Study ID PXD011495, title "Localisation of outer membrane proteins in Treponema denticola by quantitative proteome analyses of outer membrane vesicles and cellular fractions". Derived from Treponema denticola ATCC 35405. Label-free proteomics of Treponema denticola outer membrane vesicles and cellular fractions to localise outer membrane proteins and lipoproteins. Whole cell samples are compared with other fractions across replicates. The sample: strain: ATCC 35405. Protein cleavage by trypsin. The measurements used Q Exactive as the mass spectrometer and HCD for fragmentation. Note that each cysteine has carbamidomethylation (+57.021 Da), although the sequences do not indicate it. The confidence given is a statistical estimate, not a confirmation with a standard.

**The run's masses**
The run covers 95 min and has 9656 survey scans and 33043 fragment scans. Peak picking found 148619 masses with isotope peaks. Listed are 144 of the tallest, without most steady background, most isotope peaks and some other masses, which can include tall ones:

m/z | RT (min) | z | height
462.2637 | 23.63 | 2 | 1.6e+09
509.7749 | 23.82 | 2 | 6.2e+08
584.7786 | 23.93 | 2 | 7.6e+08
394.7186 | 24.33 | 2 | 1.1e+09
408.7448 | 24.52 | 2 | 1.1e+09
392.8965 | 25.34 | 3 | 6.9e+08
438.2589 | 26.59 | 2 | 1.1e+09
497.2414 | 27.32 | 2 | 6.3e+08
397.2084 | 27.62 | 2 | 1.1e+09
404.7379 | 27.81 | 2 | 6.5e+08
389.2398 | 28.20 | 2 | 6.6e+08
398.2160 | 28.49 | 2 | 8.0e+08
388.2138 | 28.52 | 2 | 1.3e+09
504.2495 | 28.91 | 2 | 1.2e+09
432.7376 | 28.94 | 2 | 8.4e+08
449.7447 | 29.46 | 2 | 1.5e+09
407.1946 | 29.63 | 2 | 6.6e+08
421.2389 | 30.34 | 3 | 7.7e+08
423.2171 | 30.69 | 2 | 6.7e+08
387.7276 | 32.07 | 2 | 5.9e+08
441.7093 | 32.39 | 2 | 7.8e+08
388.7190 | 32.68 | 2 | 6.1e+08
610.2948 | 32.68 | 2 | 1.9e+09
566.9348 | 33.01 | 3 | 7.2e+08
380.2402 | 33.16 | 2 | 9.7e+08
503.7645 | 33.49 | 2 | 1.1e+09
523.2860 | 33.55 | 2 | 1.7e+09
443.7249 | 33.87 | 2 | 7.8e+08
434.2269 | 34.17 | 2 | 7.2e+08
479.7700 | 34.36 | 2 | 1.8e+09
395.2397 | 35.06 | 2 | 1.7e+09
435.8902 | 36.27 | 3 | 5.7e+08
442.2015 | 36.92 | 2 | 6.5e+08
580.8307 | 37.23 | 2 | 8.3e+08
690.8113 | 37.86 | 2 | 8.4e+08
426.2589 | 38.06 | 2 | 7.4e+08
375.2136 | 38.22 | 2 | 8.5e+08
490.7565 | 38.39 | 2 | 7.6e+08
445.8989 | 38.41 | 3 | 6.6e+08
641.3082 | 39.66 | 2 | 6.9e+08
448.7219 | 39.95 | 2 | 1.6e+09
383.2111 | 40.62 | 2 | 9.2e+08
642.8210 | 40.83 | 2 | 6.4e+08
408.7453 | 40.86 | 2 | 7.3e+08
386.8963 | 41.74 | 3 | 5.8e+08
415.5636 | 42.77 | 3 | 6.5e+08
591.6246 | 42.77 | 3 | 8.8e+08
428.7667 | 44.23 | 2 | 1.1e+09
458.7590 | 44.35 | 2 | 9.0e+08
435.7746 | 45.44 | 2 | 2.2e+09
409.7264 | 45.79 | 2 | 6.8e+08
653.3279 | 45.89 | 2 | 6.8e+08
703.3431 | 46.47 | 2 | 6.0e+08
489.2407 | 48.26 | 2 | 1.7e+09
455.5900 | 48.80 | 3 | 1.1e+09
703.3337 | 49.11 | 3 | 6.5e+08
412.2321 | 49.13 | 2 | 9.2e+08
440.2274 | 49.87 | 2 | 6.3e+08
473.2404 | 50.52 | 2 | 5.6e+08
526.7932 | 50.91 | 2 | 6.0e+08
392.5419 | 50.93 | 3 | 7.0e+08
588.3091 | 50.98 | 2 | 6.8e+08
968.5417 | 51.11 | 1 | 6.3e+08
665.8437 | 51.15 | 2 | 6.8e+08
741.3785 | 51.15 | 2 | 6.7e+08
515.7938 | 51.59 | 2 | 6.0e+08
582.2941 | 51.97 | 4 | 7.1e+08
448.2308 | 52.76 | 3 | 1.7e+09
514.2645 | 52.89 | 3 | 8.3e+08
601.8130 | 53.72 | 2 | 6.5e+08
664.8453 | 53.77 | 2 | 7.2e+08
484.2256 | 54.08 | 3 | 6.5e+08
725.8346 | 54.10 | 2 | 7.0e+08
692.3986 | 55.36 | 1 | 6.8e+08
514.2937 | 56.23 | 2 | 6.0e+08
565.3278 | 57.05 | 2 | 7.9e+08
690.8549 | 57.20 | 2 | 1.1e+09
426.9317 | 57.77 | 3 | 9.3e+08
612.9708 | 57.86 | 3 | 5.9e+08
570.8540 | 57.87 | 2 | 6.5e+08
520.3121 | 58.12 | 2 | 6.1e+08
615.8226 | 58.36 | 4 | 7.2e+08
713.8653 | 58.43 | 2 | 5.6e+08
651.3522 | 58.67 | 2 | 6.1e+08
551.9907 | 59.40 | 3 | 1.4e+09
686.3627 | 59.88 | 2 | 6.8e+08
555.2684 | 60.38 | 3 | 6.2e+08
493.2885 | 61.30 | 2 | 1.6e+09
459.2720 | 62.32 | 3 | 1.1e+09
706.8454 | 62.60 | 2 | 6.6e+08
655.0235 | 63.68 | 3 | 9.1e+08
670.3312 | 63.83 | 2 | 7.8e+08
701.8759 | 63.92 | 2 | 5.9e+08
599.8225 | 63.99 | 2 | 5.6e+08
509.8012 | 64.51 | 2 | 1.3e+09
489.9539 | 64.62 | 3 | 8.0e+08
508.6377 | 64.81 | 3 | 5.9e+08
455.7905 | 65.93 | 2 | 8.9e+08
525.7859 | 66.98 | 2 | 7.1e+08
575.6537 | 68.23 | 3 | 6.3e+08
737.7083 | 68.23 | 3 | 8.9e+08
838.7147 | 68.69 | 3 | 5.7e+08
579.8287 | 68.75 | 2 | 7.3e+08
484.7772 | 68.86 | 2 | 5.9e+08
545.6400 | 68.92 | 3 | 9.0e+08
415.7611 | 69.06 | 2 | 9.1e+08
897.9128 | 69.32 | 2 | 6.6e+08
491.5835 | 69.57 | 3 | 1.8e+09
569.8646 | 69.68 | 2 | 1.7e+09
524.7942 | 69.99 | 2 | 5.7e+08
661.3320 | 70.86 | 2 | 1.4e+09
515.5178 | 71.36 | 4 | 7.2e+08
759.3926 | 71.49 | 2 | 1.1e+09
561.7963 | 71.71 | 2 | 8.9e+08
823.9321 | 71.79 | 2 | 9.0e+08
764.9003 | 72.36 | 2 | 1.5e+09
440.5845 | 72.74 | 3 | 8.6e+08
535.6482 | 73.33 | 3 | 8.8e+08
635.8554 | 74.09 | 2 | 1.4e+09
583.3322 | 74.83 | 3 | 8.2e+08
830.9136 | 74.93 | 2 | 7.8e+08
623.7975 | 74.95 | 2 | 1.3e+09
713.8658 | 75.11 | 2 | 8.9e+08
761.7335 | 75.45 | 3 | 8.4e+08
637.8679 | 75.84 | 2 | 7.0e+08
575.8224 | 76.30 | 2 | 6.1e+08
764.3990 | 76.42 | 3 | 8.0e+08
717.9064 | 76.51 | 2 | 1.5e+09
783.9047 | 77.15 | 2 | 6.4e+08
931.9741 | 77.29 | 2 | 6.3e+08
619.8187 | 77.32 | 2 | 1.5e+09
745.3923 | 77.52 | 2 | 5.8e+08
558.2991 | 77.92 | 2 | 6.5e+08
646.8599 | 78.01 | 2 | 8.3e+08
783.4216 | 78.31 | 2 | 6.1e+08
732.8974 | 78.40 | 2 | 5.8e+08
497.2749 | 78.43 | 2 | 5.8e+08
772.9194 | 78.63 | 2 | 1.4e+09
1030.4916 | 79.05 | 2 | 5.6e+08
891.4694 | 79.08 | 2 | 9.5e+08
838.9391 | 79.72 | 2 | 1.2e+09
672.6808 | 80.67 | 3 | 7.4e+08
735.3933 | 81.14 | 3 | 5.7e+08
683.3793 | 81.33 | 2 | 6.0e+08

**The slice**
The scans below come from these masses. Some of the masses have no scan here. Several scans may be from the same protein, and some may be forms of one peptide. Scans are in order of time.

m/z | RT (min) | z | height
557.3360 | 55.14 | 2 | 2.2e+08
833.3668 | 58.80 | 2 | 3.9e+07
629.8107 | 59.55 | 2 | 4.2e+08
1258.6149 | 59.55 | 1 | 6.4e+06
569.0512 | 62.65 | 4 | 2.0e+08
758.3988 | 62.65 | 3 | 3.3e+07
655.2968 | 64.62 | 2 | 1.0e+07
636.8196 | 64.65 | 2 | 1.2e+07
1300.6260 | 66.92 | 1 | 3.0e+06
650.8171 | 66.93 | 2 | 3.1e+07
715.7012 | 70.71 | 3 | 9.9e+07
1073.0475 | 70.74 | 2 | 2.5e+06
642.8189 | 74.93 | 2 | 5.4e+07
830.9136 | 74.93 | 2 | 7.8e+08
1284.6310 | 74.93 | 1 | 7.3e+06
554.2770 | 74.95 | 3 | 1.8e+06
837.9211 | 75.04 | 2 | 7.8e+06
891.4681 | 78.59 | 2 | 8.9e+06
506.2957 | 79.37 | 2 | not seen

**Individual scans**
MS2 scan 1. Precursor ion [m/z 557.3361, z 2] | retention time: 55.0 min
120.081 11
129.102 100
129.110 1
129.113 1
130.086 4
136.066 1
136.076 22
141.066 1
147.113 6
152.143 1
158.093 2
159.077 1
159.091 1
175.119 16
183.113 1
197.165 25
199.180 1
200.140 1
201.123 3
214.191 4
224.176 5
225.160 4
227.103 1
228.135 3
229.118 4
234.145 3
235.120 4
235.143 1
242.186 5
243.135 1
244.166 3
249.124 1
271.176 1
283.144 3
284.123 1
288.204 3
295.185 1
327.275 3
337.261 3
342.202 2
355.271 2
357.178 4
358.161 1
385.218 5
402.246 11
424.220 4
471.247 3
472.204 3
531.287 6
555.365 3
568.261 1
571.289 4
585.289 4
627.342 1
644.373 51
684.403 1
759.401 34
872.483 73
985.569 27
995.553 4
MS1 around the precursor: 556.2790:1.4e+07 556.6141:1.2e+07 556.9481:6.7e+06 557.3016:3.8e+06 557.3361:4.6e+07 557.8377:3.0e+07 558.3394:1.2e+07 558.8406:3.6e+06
Peaks accounted for:
175.12 → y1
288.20 → y2
402.25 → y3
531.29 → y4
644.37 → y5
759.40 → y6
872.48 → y7
985.57 → y8
242.19 → b2
355.27 → b3
158.09 → y1-NH3
271.18 → y2-NH3
385.22 → y3-NH3
627.34 → y5-NH3
224.18 → b2-H2O
225.16 → b2-NH3
337.26 → b3-H2O
214.19 → a2
327.28 → a3
200.14 → internal NI-CO
201.12 → internal ID-CO
228.14 → internal NI
229.12 → internal ID
243.14 → internal LE
342.20 → internal IID
357.18 → internal LEN
358.16 → internal DLE
471.25 → internal IDLE
472.20 → internal DLEN
129.11 → immonium R
Best candidate: KIIDLENIR, 99%

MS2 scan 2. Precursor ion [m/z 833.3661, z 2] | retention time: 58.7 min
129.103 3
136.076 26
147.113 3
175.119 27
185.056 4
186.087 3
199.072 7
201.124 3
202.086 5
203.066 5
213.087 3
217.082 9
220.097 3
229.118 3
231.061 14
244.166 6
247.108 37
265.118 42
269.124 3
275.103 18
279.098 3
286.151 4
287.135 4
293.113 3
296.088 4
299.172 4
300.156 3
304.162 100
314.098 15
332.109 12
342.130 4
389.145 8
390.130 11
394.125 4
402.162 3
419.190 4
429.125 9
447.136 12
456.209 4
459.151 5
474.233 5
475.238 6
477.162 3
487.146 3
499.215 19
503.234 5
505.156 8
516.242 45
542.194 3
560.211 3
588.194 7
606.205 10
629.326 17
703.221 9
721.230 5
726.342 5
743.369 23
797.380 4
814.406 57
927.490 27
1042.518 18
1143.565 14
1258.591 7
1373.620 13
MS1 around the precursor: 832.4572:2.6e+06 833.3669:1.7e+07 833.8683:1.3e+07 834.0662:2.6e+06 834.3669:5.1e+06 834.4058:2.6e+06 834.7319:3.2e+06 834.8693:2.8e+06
Peaks accounted for:
175.12 → y1
304.16 → y2
419.19 → y3
516.24 → y4
629.33 → y5
743.37 → y6
814.41 → y7
927.49 → y8
1042.52 → y9
1143.57 → y10
1258.59 → y11
1373.62 → y12
293.11 → b2
286.15 → y2-H2O
287.14 → y2-NH3
402.16 → y3-NH3
499.22 → y4-NH3
726.34 → y6-NH3
797.38 → y7-NH3
275.10 → b2-H2O
390.13 → b3-H2O
505.16 → b4-H2O
606.21 → b5-H2O
721.23 → b6-H2O
265.12 → a2
186.09 → internal AN
199.07 → internal DT-H2O
201.12 → internal DI-CO
203.07 → internal DD-CO
213.09 → internal PD
217.08 → internal DT
229.12 → internal DI
231.06 → internal DD
279.10 → internal YD
299.17 → internal IAN
300.16 → internal DIA
314.10 → internal DDT-H2O
332.11 → internal DDT
342.13 → internal PDE
394.13 → internal YDD
447.14 → internal DDTD
136.08 → immonium Y
Best candidate: EYDDTDIANLPDER, 99%

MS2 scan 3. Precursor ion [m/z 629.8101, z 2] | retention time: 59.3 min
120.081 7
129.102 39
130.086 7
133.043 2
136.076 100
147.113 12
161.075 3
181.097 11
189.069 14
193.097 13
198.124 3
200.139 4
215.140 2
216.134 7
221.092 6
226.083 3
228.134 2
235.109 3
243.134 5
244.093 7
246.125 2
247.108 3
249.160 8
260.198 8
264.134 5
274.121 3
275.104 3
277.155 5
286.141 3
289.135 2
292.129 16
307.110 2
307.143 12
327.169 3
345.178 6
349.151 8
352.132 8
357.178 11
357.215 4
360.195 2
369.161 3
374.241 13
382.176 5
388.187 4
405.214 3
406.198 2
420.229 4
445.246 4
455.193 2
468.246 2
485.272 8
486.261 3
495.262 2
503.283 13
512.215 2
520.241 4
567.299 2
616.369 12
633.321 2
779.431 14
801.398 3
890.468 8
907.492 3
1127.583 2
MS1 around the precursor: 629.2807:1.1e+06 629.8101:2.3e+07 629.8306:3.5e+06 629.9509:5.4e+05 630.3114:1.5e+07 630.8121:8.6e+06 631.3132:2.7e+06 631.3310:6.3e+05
Peaks accounted for:
147.11 → y1
260.20 → y2
374.24 → y3
503.28 → y4
616.37 → y5
779.43 → y6
907.49 → y7
1127.58 → y9
189.07 → b2
352.13 → b3
129.10 → y1-H2O
130.09 → y1-NH3
357.22 → y3-NH3
485.27 → y4-H2O
486.26 → y4-NH3
890.47 → y7-NH3
445.25 → y7-H2O 2+
161.08 → a2
193.10 → internal GY-CO
200.14 → internal NL-CO
215.14 → internal IE-CO
221.09 → internal GY
226.08 → internal EN-H2O
228.13 → internal NL
243.13 → internal IE
244.09 → internal EN
249.16 → internal YI-CO
264.13 → internal YQ-CO
277.16 → internal YI
292.13 → internal YQ
349.15 → internal GYQ
357.18 → internal IEN
388.19 → internal YIE-H2O
405.21 → internal QYI
406.20 → internal YIE
455.19 → internal YQY
512.22 → internal GYQY
520.24 → internal YIEN
136.08 → immonium Y
Best candidate: MGYQYIENLK, 99%

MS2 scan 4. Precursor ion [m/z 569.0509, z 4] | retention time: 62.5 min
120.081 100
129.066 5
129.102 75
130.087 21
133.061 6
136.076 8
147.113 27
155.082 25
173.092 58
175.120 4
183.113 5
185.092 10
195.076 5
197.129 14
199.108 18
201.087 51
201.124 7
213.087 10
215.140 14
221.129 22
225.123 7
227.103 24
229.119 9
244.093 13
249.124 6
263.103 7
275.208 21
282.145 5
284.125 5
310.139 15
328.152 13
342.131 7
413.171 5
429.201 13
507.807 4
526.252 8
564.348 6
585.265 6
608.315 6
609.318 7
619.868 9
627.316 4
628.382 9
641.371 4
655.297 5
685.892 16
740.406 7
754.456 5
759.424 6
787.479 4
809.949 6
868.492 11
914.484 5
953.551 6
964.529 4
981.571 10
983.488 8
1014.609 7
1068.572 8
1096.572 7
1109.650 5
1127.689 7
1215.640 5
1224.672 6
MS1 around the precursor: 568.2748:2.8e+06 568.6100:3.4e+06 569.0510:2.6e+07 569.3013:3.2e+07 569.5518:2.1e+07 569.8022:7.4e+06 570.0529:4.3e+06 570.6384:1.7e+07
Peaks accounted for:
147.11 → y1
275.21 → y2
787.48 → y6
1014.61 → y8
507.81 → y8 2+
1127.69 → y9
564.35 → y9 2+
628.38 → y10 2+
685.89 → y11 2+
759.42 → y12 2+
809.95 → y13 2+
201.09 → b2
429.20 → b4
526.25 → b5
655.30 → b6
129.10 → y1-H2O
130.09 → y1-NH3
619.87 → y10-NH3 2+
914.48 → y15-NH3 2+
173.09 → a2
185.09 → internal DP-CO
199.11 → internal PE-CO
201.12 → internal ID-CO
213.09 → internal DP
221.13 → internal TF-CO
227.10 → internal PE
229.12 → internal ID
244.09 → internal DQ
249.12 → internal TF
263.10 → internal FD
310.14 → internal PET-H2O
328.15 → internal PET
342.13 → internal DPE
120.08 → immonium F
Best candidate: AEIDPETFDQLNIRENIKK, 99%

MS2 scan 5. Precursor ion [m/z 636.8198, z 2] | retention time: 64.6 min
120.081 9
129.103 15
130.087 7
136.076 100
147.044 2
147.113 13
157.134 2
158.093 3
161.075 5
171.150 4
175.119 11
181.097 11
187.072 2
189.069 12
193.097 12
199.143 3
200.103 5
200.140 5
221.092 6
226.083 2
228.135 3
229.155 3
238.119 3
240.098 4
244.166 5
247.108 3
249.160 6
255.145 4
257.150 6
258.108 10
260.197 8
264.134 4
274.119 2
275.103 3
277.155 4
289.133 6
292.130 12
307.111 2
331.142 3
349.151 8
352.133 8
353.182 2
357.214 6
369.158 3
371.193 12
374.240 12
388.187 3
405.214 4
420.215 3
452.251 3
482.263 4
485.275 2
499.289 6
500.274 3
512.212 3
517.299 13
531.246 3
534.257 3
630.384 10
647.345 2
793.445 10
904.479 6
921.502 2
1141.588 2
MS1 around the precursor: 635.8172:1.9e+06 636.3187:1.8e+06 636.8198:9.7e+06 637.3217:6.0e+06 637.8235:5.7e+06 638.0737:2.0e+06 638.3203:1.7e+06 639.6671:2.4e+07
Against scan 3, the neutral mass is about 14.02 Da heavier. The peaks in common include that scan's b2, b3, y1, y2 and y3. Moved by the same mass: that scan's y4 to 517.30, y5 to 630.38, y6 to 793.45, y7 to 921.50, y9 to 1141.59.
Peaks accounted for:
147.11 → y1
260.20 → y2
374.24 → y3
517.30 → y4
630.38 → y5
793.45 → y6
921.50 → y7
1141.59 → y9
189.07 → b2
352.13 → b3
129.10 → y1-H2O
130.09 → y1-NH3
357.21 → y3-NH3
499.29 → y4-H2O
500.27 → y4-NH3
904.48 → y7-NH3
452.25 → y7-H2O 2+
161.08 → a2
193.10 → internal GY-CO
200.14 → internal NL-CO
221.09 → internal GY
228.14 → internal NL
229.16 → internal IE[Methyl]-CO
240.10 → internal E[Methyl]N-H2O
249.16 → internal YI-CO
257.15 → internal IE[Methyl]
258.11 → internal E[Methyl]N
264.13 → internal YQ-CO
277.16 → internal YI
292.13 → internal YQ
349.15 → internal GYQ
353.18 → internal IE[Methyl]N-H2O
371.19 → internal IE[Methyl]N
405.21 → internal QYI
420.22 → internal YIE[Methyl]
512.21 → internal GYQY
534.26 → internal YIE[Methyl]N
136.08 → immonium Y
Best candidate: MGYQYIE[Methyl]NLK, 90%

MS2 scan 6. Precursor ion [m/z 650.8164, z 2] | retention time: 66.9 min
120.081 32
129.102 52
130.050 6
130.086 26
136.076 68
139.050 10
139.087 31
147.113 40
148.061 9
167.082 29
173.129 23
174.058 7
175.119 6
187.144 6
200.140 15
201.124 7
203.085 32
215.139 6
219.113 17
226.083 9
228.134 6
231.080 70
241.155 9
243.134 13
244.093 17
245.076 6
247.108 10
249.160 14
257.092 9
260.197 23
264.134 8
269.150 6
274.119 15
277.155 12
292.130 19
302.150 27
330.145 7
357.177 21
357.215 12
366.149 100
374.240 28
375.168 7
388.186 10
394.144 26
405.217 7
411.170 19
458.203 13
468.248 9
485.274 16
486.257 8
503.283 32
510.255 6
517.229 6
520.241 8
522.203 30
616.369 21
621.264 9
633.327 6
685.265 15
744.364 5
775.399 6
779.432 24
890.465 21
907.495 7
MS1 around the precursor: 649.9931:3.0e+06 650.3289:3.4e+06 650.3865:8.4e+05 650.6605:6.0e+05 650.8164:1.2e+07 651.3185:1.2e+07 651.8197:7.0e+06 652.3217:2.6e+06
Relative to scan 3, this peptide measures about 42.01 Da heavier. The peaks in common include scan 3's y1, y2, y3, y4, y5, y6 and y7. Shifted by that mass: scan 3's b2 to 231.08, b3 to 394.14.
Peaks accounted for:
147.11 → y1
260.20 → y2
374.24 → y3
503.28 → y4
616.37 → y5
779.43 → y6
907.50 → y7
174.06 → b1
231.08 → b2
394.14 → b3
522.20 → b4
685.27 → b5
129.10 → y1-H2O
130.09 → y1-NH3
357.22 → y3-NH3
485.27 → y4-H2O
486.26 → y4-NH3
890.47 → y7-NH3
203.09 → a2
366.15 → a3
200.14 → internal NL-CO
215.14 → internal IE-CO
226.08 → internal EN-H2O
228.13 → internal NL
243.13 → internal IE
244.09 → internal EN
249.16 → internal YI-CO
264.13 → internal YQ-CO
277.16 → internal YI
292.13 → internal YQ
357.18 → internal IEN
405.22 → internal QYI
520.24 → internal YIEN
136.08 → immonium Y
Best candidate: [Acetyl]-MGYQYIENLK, 90%

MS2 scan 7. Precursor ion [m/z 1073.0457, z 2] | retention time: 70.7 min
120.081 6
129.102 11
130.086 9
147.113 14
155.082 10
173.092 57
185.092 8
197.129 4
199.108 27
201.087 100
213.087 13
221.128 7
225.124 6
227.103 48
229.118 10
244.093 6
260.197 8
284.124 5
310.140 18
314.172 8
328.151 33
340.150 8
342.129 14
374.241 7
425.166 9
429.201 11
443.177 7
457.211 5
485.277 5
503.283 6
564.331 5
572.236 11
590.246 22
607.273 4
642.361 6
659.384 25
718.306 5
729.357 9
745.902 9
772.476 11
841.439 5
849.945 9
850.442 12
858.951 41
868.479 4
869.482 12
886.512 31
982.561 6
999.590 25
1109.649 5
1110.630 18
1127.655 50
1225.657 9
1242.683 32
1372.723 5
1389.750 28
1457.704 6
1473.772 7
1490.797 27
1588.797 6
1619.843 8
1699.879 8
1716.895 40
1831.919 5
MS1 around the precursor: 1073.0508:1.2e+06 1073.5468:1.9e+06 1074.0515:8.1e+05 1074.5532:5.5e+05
Relative to scan 4, the neutral mass is about 128.10 Da lighter. The peaks in common include scan 4's b2, b4 and y1. Moved by the same mass, divided by the ion's charge: that scan's y6 to 659.38 (y5 here), y8 to 886.51 (y7 here), y9 to 999.59 (y8 here), y10 2+ to 564.33 (y9 2+ here), y13 2+ to 745.90 (y12 2+ here).
Peaks accounted for:
147.11 → y1
260.20 → y2
374.24 → y3
503.28 → y4
659.38 → y5
772.48 → y6
886.51 → y7
999.59 → y8
1127.66 → y9
564.33 → y9 2+
1242.68 → y10
1389.75 → y11
1490.80 → y12
745.90 → y12 2+
1619.84 → y13
1716.90 → y14
858.95 → y14 2+
1831.92 → y15
201.09 → b2
314.17 → b3
429.20 → b4
129.10 → y1-H2O
130.09 → y1-NH3
485.28 → y4-H2O
642.36 → y5-NH3
869.48 → y7-NH3
982.56 → y8-NH3
1109.65 → y9-H2O
1110.63 → y9-NH3
1225.66 → y10-NH3
1372.72 → y11-NH3
1473.77 → y12-NH3
1699.88 → y14-NH3
849.95 → y14-H2O 2+
850.44 → y14-NH3 2+
173.09 → a2
185.09 → internal DP-CO
199.11 → internal PE-CO
213.09 → internal DP
227.10 → internal PE
229.12 → internal ID
244.09 → internal DQ
310.14 → internal PET-H2O
328.15 → internal PET
342.13 → internal DPE
443.18 → internal DPET
590.25 → internal PETFD
718.31 → internal PETFDQ
120.08 → immonium F
Best candidate: AEIDPETFDQLNIRENIK, 99%

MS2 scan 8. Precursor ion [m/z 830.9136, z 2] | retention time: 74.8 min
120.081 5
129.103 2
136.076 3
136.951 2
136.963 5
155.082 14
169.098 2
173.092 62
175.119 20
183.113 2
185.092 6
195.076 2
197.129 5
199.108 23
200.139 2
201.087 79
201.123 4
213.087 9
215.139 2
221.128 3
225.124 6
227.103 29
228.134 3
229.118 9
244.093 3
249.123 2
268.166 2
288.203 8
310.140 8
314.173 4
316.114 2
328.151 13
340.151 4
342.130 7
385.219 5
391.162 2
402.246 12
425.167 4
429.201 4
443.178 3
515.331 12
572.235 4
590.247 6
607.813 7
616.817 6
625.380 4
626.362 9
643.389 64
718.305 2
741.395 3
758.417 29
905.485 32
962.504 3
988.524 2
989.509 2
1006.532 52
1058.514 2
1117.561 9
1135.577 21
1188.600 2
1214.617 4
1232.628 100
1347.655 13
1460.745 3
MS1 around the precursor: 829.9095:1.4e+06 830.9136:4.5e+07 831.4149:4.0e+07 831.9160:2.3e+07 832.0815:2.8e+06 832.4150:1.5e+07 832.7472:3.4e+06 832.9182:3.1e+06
Compared with scan 7, the neutral mass is about 484.26 Da lighter. Recurring here: that scan's b2, b3 and b4. Shifted by that mass: scan 7's y5 to 175.12 (y1 here), y6 to 288.20 (y2 here), y7 to 402.25 (y3 here), y8 to 515.33 (y4 here), y9 to 643.39 (y5 here).
Peaks accounted for:
175.12 → y1
288.20 → y2
402.25 → y3
515.33 → y4
643.39 → y5
758.42 → y6
905.49 → y7
1006.53 → y8
1135.58 → y9
1232.63 → y10
616.82 → y10 2+
1347.66 → y11
1460.75 → y12
201.09 → b2
314.17 → b3
429.20 → b4
385.22 → y3-NH3
626.36 → y5-NH3
741.40 → y6-NH3
988.52 → y8-H2O
989.51 → y8-NH3
1117.56 → y9-H2O
1214.62 → y10-H2O
607.81 → y10-H2O 2+
173.09 → a2
185.09 → internal DP-CO
199.11 → internal PE-CO
200.14 → internal LN-CO
201.12 → internal ID-CO
213.09 → internal DP
221.13 → internal TF-CO
227.10 → internal PE
228.13 → internal LN
229.12 → internal ID
244.09 → internal DQ
249.12 → internal TF
310.14 → internal PET-H2O
328.15 → internal PET
342.13 → internal DPE
391.16 → internal FDQ
443.18 → internal DPET
590.25 → internal PETFD
718.31 → internal PETFDQ
120.08 → immonium F
Best candidate: AEIDPETFDQLNIR, 99%

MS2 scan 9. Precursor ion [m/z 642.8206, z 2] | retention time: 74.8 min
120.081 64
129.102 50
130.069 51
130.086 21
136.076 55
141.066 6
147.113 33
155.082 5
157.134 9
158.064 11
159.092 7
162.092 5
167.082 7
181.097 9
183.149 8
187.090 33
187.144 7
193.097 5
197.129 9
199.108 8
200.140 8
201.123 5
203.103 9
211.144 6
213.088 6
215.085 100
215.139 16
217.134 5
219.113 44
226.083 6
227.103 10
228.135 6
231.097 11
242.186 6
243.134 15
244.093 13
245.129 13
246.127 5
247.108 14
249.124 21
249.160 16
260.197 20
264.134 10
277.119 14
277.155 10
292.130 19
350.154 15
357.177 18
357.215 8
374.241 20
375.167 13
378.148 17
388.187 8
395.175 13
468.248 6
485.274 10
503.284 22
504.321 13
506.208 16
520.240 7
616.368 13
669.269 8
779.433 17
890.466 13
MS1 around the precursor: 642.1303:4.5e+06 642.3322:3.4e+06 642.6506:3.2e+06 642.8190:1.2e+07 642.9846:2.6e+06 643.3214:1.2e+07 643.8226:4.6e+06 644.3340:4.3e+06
Relative to scan 3, the neutral mass is about 26.02 Da heavier. Recurring here: scan 3's y1, y2, y3, y4, y5 and y6. Shifted by that mass: that scan's b2 to 215.09, b3 to 378.15.
Peaks accounted for:
147.11 → y1
260.20 → y2
374.24 → y3
503.28 → y4
616.37 → y5
779.43 → y6
158.06 → b1
215.09 → b2
378.15 → b3
506.21 → b4
669.27 → b5
129.10 → y1-H2O
130.09 → y1-NH3
242.19 → y2-H2O
357.22 → y3-NH3
485.27 → y4-H2O
890.47 → y7-NH3
130.07 → a1
187.09 → a2
350.15 → a3
200.14 → internal NL-CO
215.14 → internal IE-CO
226.08 → internal EN-H2O
228.14 → internal NL
243.13 → internal IE
244.09 → internal EN
249.16 → internal YI-CO
264.13 → internal YQ-CO
277.16 → internal YI
292.13 → internal YQ
357.18 → internal IEN
520.24 → internal YIEN
136.08 → immonium Y
Best candidate: [Delta:H(2)C(2)]-MGYQYIENLK, 90%

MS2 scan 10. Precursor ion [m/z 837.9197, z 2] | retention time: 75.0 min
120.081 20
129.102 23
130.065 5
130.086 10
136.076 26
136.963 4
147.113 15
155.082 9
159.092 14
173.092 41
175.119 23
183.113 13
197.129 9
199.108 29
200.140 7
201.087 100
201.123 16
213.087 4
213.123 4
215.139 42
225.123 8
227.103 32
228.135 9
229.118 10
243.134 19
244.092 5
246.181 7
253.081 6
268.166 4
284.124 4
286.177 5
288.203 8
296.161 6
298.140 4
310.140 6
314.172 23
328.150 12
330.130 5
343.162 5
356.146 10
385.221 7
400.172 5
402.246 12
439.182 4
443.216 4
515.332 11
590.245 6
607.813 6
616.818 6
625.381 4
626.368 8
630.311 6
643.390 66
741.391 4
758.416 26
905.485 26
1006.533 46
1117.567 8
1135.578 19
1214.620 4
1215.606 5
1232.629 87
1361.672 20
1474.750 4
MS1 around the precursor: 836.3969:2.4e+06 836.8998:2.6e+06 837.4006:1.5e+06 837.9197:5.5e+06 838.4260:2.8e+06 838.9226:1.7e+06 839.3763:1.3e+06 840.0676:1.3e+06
Peaks accounted for: no ion series assigned
Best candidate: unassigned

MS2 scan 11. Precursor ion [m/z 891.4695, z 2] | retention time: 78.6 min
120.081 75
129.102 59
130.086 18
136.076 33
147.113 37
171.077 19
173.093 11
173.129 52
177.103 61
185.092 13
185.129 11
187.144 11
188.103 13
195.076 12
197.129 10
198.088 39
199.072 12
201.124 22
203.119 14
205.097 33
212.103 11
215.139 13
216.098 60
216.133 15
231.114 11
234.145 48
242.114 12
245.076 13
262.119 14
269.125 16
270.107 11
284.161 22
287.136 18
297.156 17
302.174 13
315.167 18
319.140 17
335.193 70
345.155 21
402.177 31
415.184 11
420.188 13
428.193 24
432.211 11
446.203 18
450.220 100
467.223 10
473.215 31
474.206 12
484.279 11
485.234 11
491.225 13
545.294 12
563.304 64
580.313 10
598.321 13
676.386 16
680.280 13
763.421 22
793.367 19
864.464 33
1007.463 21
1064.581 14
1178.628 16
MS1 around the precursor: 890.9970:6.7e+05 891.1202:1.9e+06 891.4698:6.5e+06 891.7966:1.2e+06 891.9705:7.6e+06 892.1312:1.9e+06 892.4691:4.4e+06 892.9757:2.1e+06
Peaks accounted for:
147.11 → y1
234.15 → y2
335.19 → y3
450.22 → y4
563.30 → y5
676.39 → y6
763.42 → y7
864.46 → y8
1064.58 → y10
1178.63 → y11
205.10 → b2
319.14 → b3
420.19 → b4
491.23 → b5
129.10 → y1-H2O
130.09 → y1-NH3
216.13 → y2-H2O
432.21 → y4-H2O
545.29 → y5-H2O
402.18 → b4-H2O
473.22 → b5-H2O
177.10 → a2
173.09 → internal TA
173.13 → internal SI-CO
185.13 → internal AI
187.14 → internal IT-CO
188.10 → internal NT-CO
197.13 → internal IT-H2O
198.09 → internal NT-H2O
201.12 → internal SI
215.14 → internal IT
216.10 → internal NT
262.12 → internal FN
269.13 → internal NTA-H2O
284.16 → internal SIT-H2O
287.14 → internal NTA
297.16 → internal INS-H2O
302.17 → internal SIT
315.17 → internal INS
120.08 → immonium F
Best candidate: GFNTAINSITSILDTSK, 99%

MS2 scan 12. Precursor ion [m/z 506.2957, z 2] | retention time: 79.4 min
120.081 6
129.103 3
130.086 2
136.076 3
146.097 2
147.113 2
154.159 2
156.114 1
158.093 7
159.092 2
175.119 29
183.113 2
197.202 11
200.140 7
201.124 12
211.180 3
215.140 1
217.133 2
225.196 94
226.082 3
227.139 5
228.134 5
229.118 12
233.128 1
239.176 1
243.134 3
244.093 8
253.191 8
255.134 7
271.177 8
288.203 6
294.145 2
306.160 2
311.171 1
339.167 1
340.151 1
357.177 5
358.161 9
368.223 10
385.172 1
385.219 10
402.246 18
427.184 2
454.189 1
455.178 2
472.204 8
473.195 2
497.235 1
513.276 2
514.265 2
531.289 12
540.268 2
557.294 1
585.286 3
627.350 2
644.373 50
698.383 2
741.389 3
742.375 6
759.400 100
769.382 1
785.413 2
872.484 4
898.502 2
Against scan 1, the neutral mass is about 102.08 Da lighter. The peaks in common include that scan's y1, y2, y3, y4, y5, y6 and y7. Shifted by that mass: scan 1's b3 to 253.19 (b2 here).
Peaks accounted for:
175.12 → y1
288.20 → y2
402.25 → y3
531.29 → y4
644.37 → y5
759.40 → y6
872.48 → y7
253.19 → b2
158.09 → y1-NH3
271.18 → y2-NH3
385.22 → y3-NH3
513.28 → y4-H2O
514.27 → y4-NH3
627.35 → y5-NH3
741.39 → y6-H2O
742.38 → y6-NH3
225.20 → a2
200.14 → internal NI-CO
201.12 → internal ID-CO
215.14 → internal LE-CO
226.08 → internal EN-H2O
228.13 → internal NI
229.12 → internal ID
243.13 → internal LE
244.09 → internal EN
339.17 → internal LEN-H2O
340.15 → internal DLE-H2O
357.18 → internal LEN
358.16 → internal DLE
472.20 → internal DLEN
Best candidate: [Delta:H(2)C(2)]-IIDLENIR, 85%

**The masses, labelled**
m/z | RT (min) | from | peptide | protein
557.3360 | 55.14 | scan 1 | KIIDLENIR | cfpA
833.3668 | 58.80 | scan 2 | EYDDTDIANLPDER | cfpA
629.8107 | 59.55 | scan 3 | MGYQYIENLK | cfpA
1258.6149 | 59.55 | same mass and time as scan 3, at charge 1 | MGYQYIENLK | cfpA
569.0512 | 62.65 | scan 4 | AEIDPETFDQLNIRENIKK | cfpA
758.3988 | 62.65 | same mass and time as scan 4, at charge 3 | AEIDPETFDQLNIRENIKK | cfpA
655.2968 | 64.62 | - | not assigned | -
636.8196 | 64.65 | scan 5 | MGYQYIE[Methyl]NLK | cfpA
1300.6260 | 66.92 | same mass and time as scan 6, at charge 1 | [Acetyl]-MGYQYIENLK | cfpA
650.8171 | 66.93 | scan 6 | [Acetyl]-MGYQYIENLK | cfpA
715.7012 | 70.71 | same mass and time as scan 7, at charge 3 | AEIDPETFDQLNIRENIK | cfpA
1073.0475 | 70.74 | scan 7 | AEIDPETFDQLNIRENIK | cfpA
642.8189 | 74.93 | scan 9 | [Delta:H(2)C(2)]-MGYQYIENLK | cfpA
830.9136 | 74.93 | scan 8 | AEIDPETFDQLNIR | cfpA
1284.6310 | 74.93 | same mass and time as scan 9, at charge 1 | [Delta:H(2)C(2)]-MGYQYIENLK | cfpA
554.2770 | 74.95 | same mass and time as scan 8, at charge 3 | AEIDPETFDQLNIR | cfpA
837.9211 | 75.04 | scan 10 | not assigned | -
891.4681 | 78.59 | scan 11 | GFNTAINSITSILDTSK | cfpA
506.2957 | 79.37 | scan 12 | [Delta:H(2)C(2)]-IIDLENIR | cfpA

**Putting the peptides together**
- Scans 1, 2, 3, 4, 5, 6, 7, 8, 9, 11 and 12: 8 peptides of Cytoplasmic filament protein A (cfpA, Q73PF7). These scans cover residues 308-334, 337-363 and 372-385 of its 682 residues.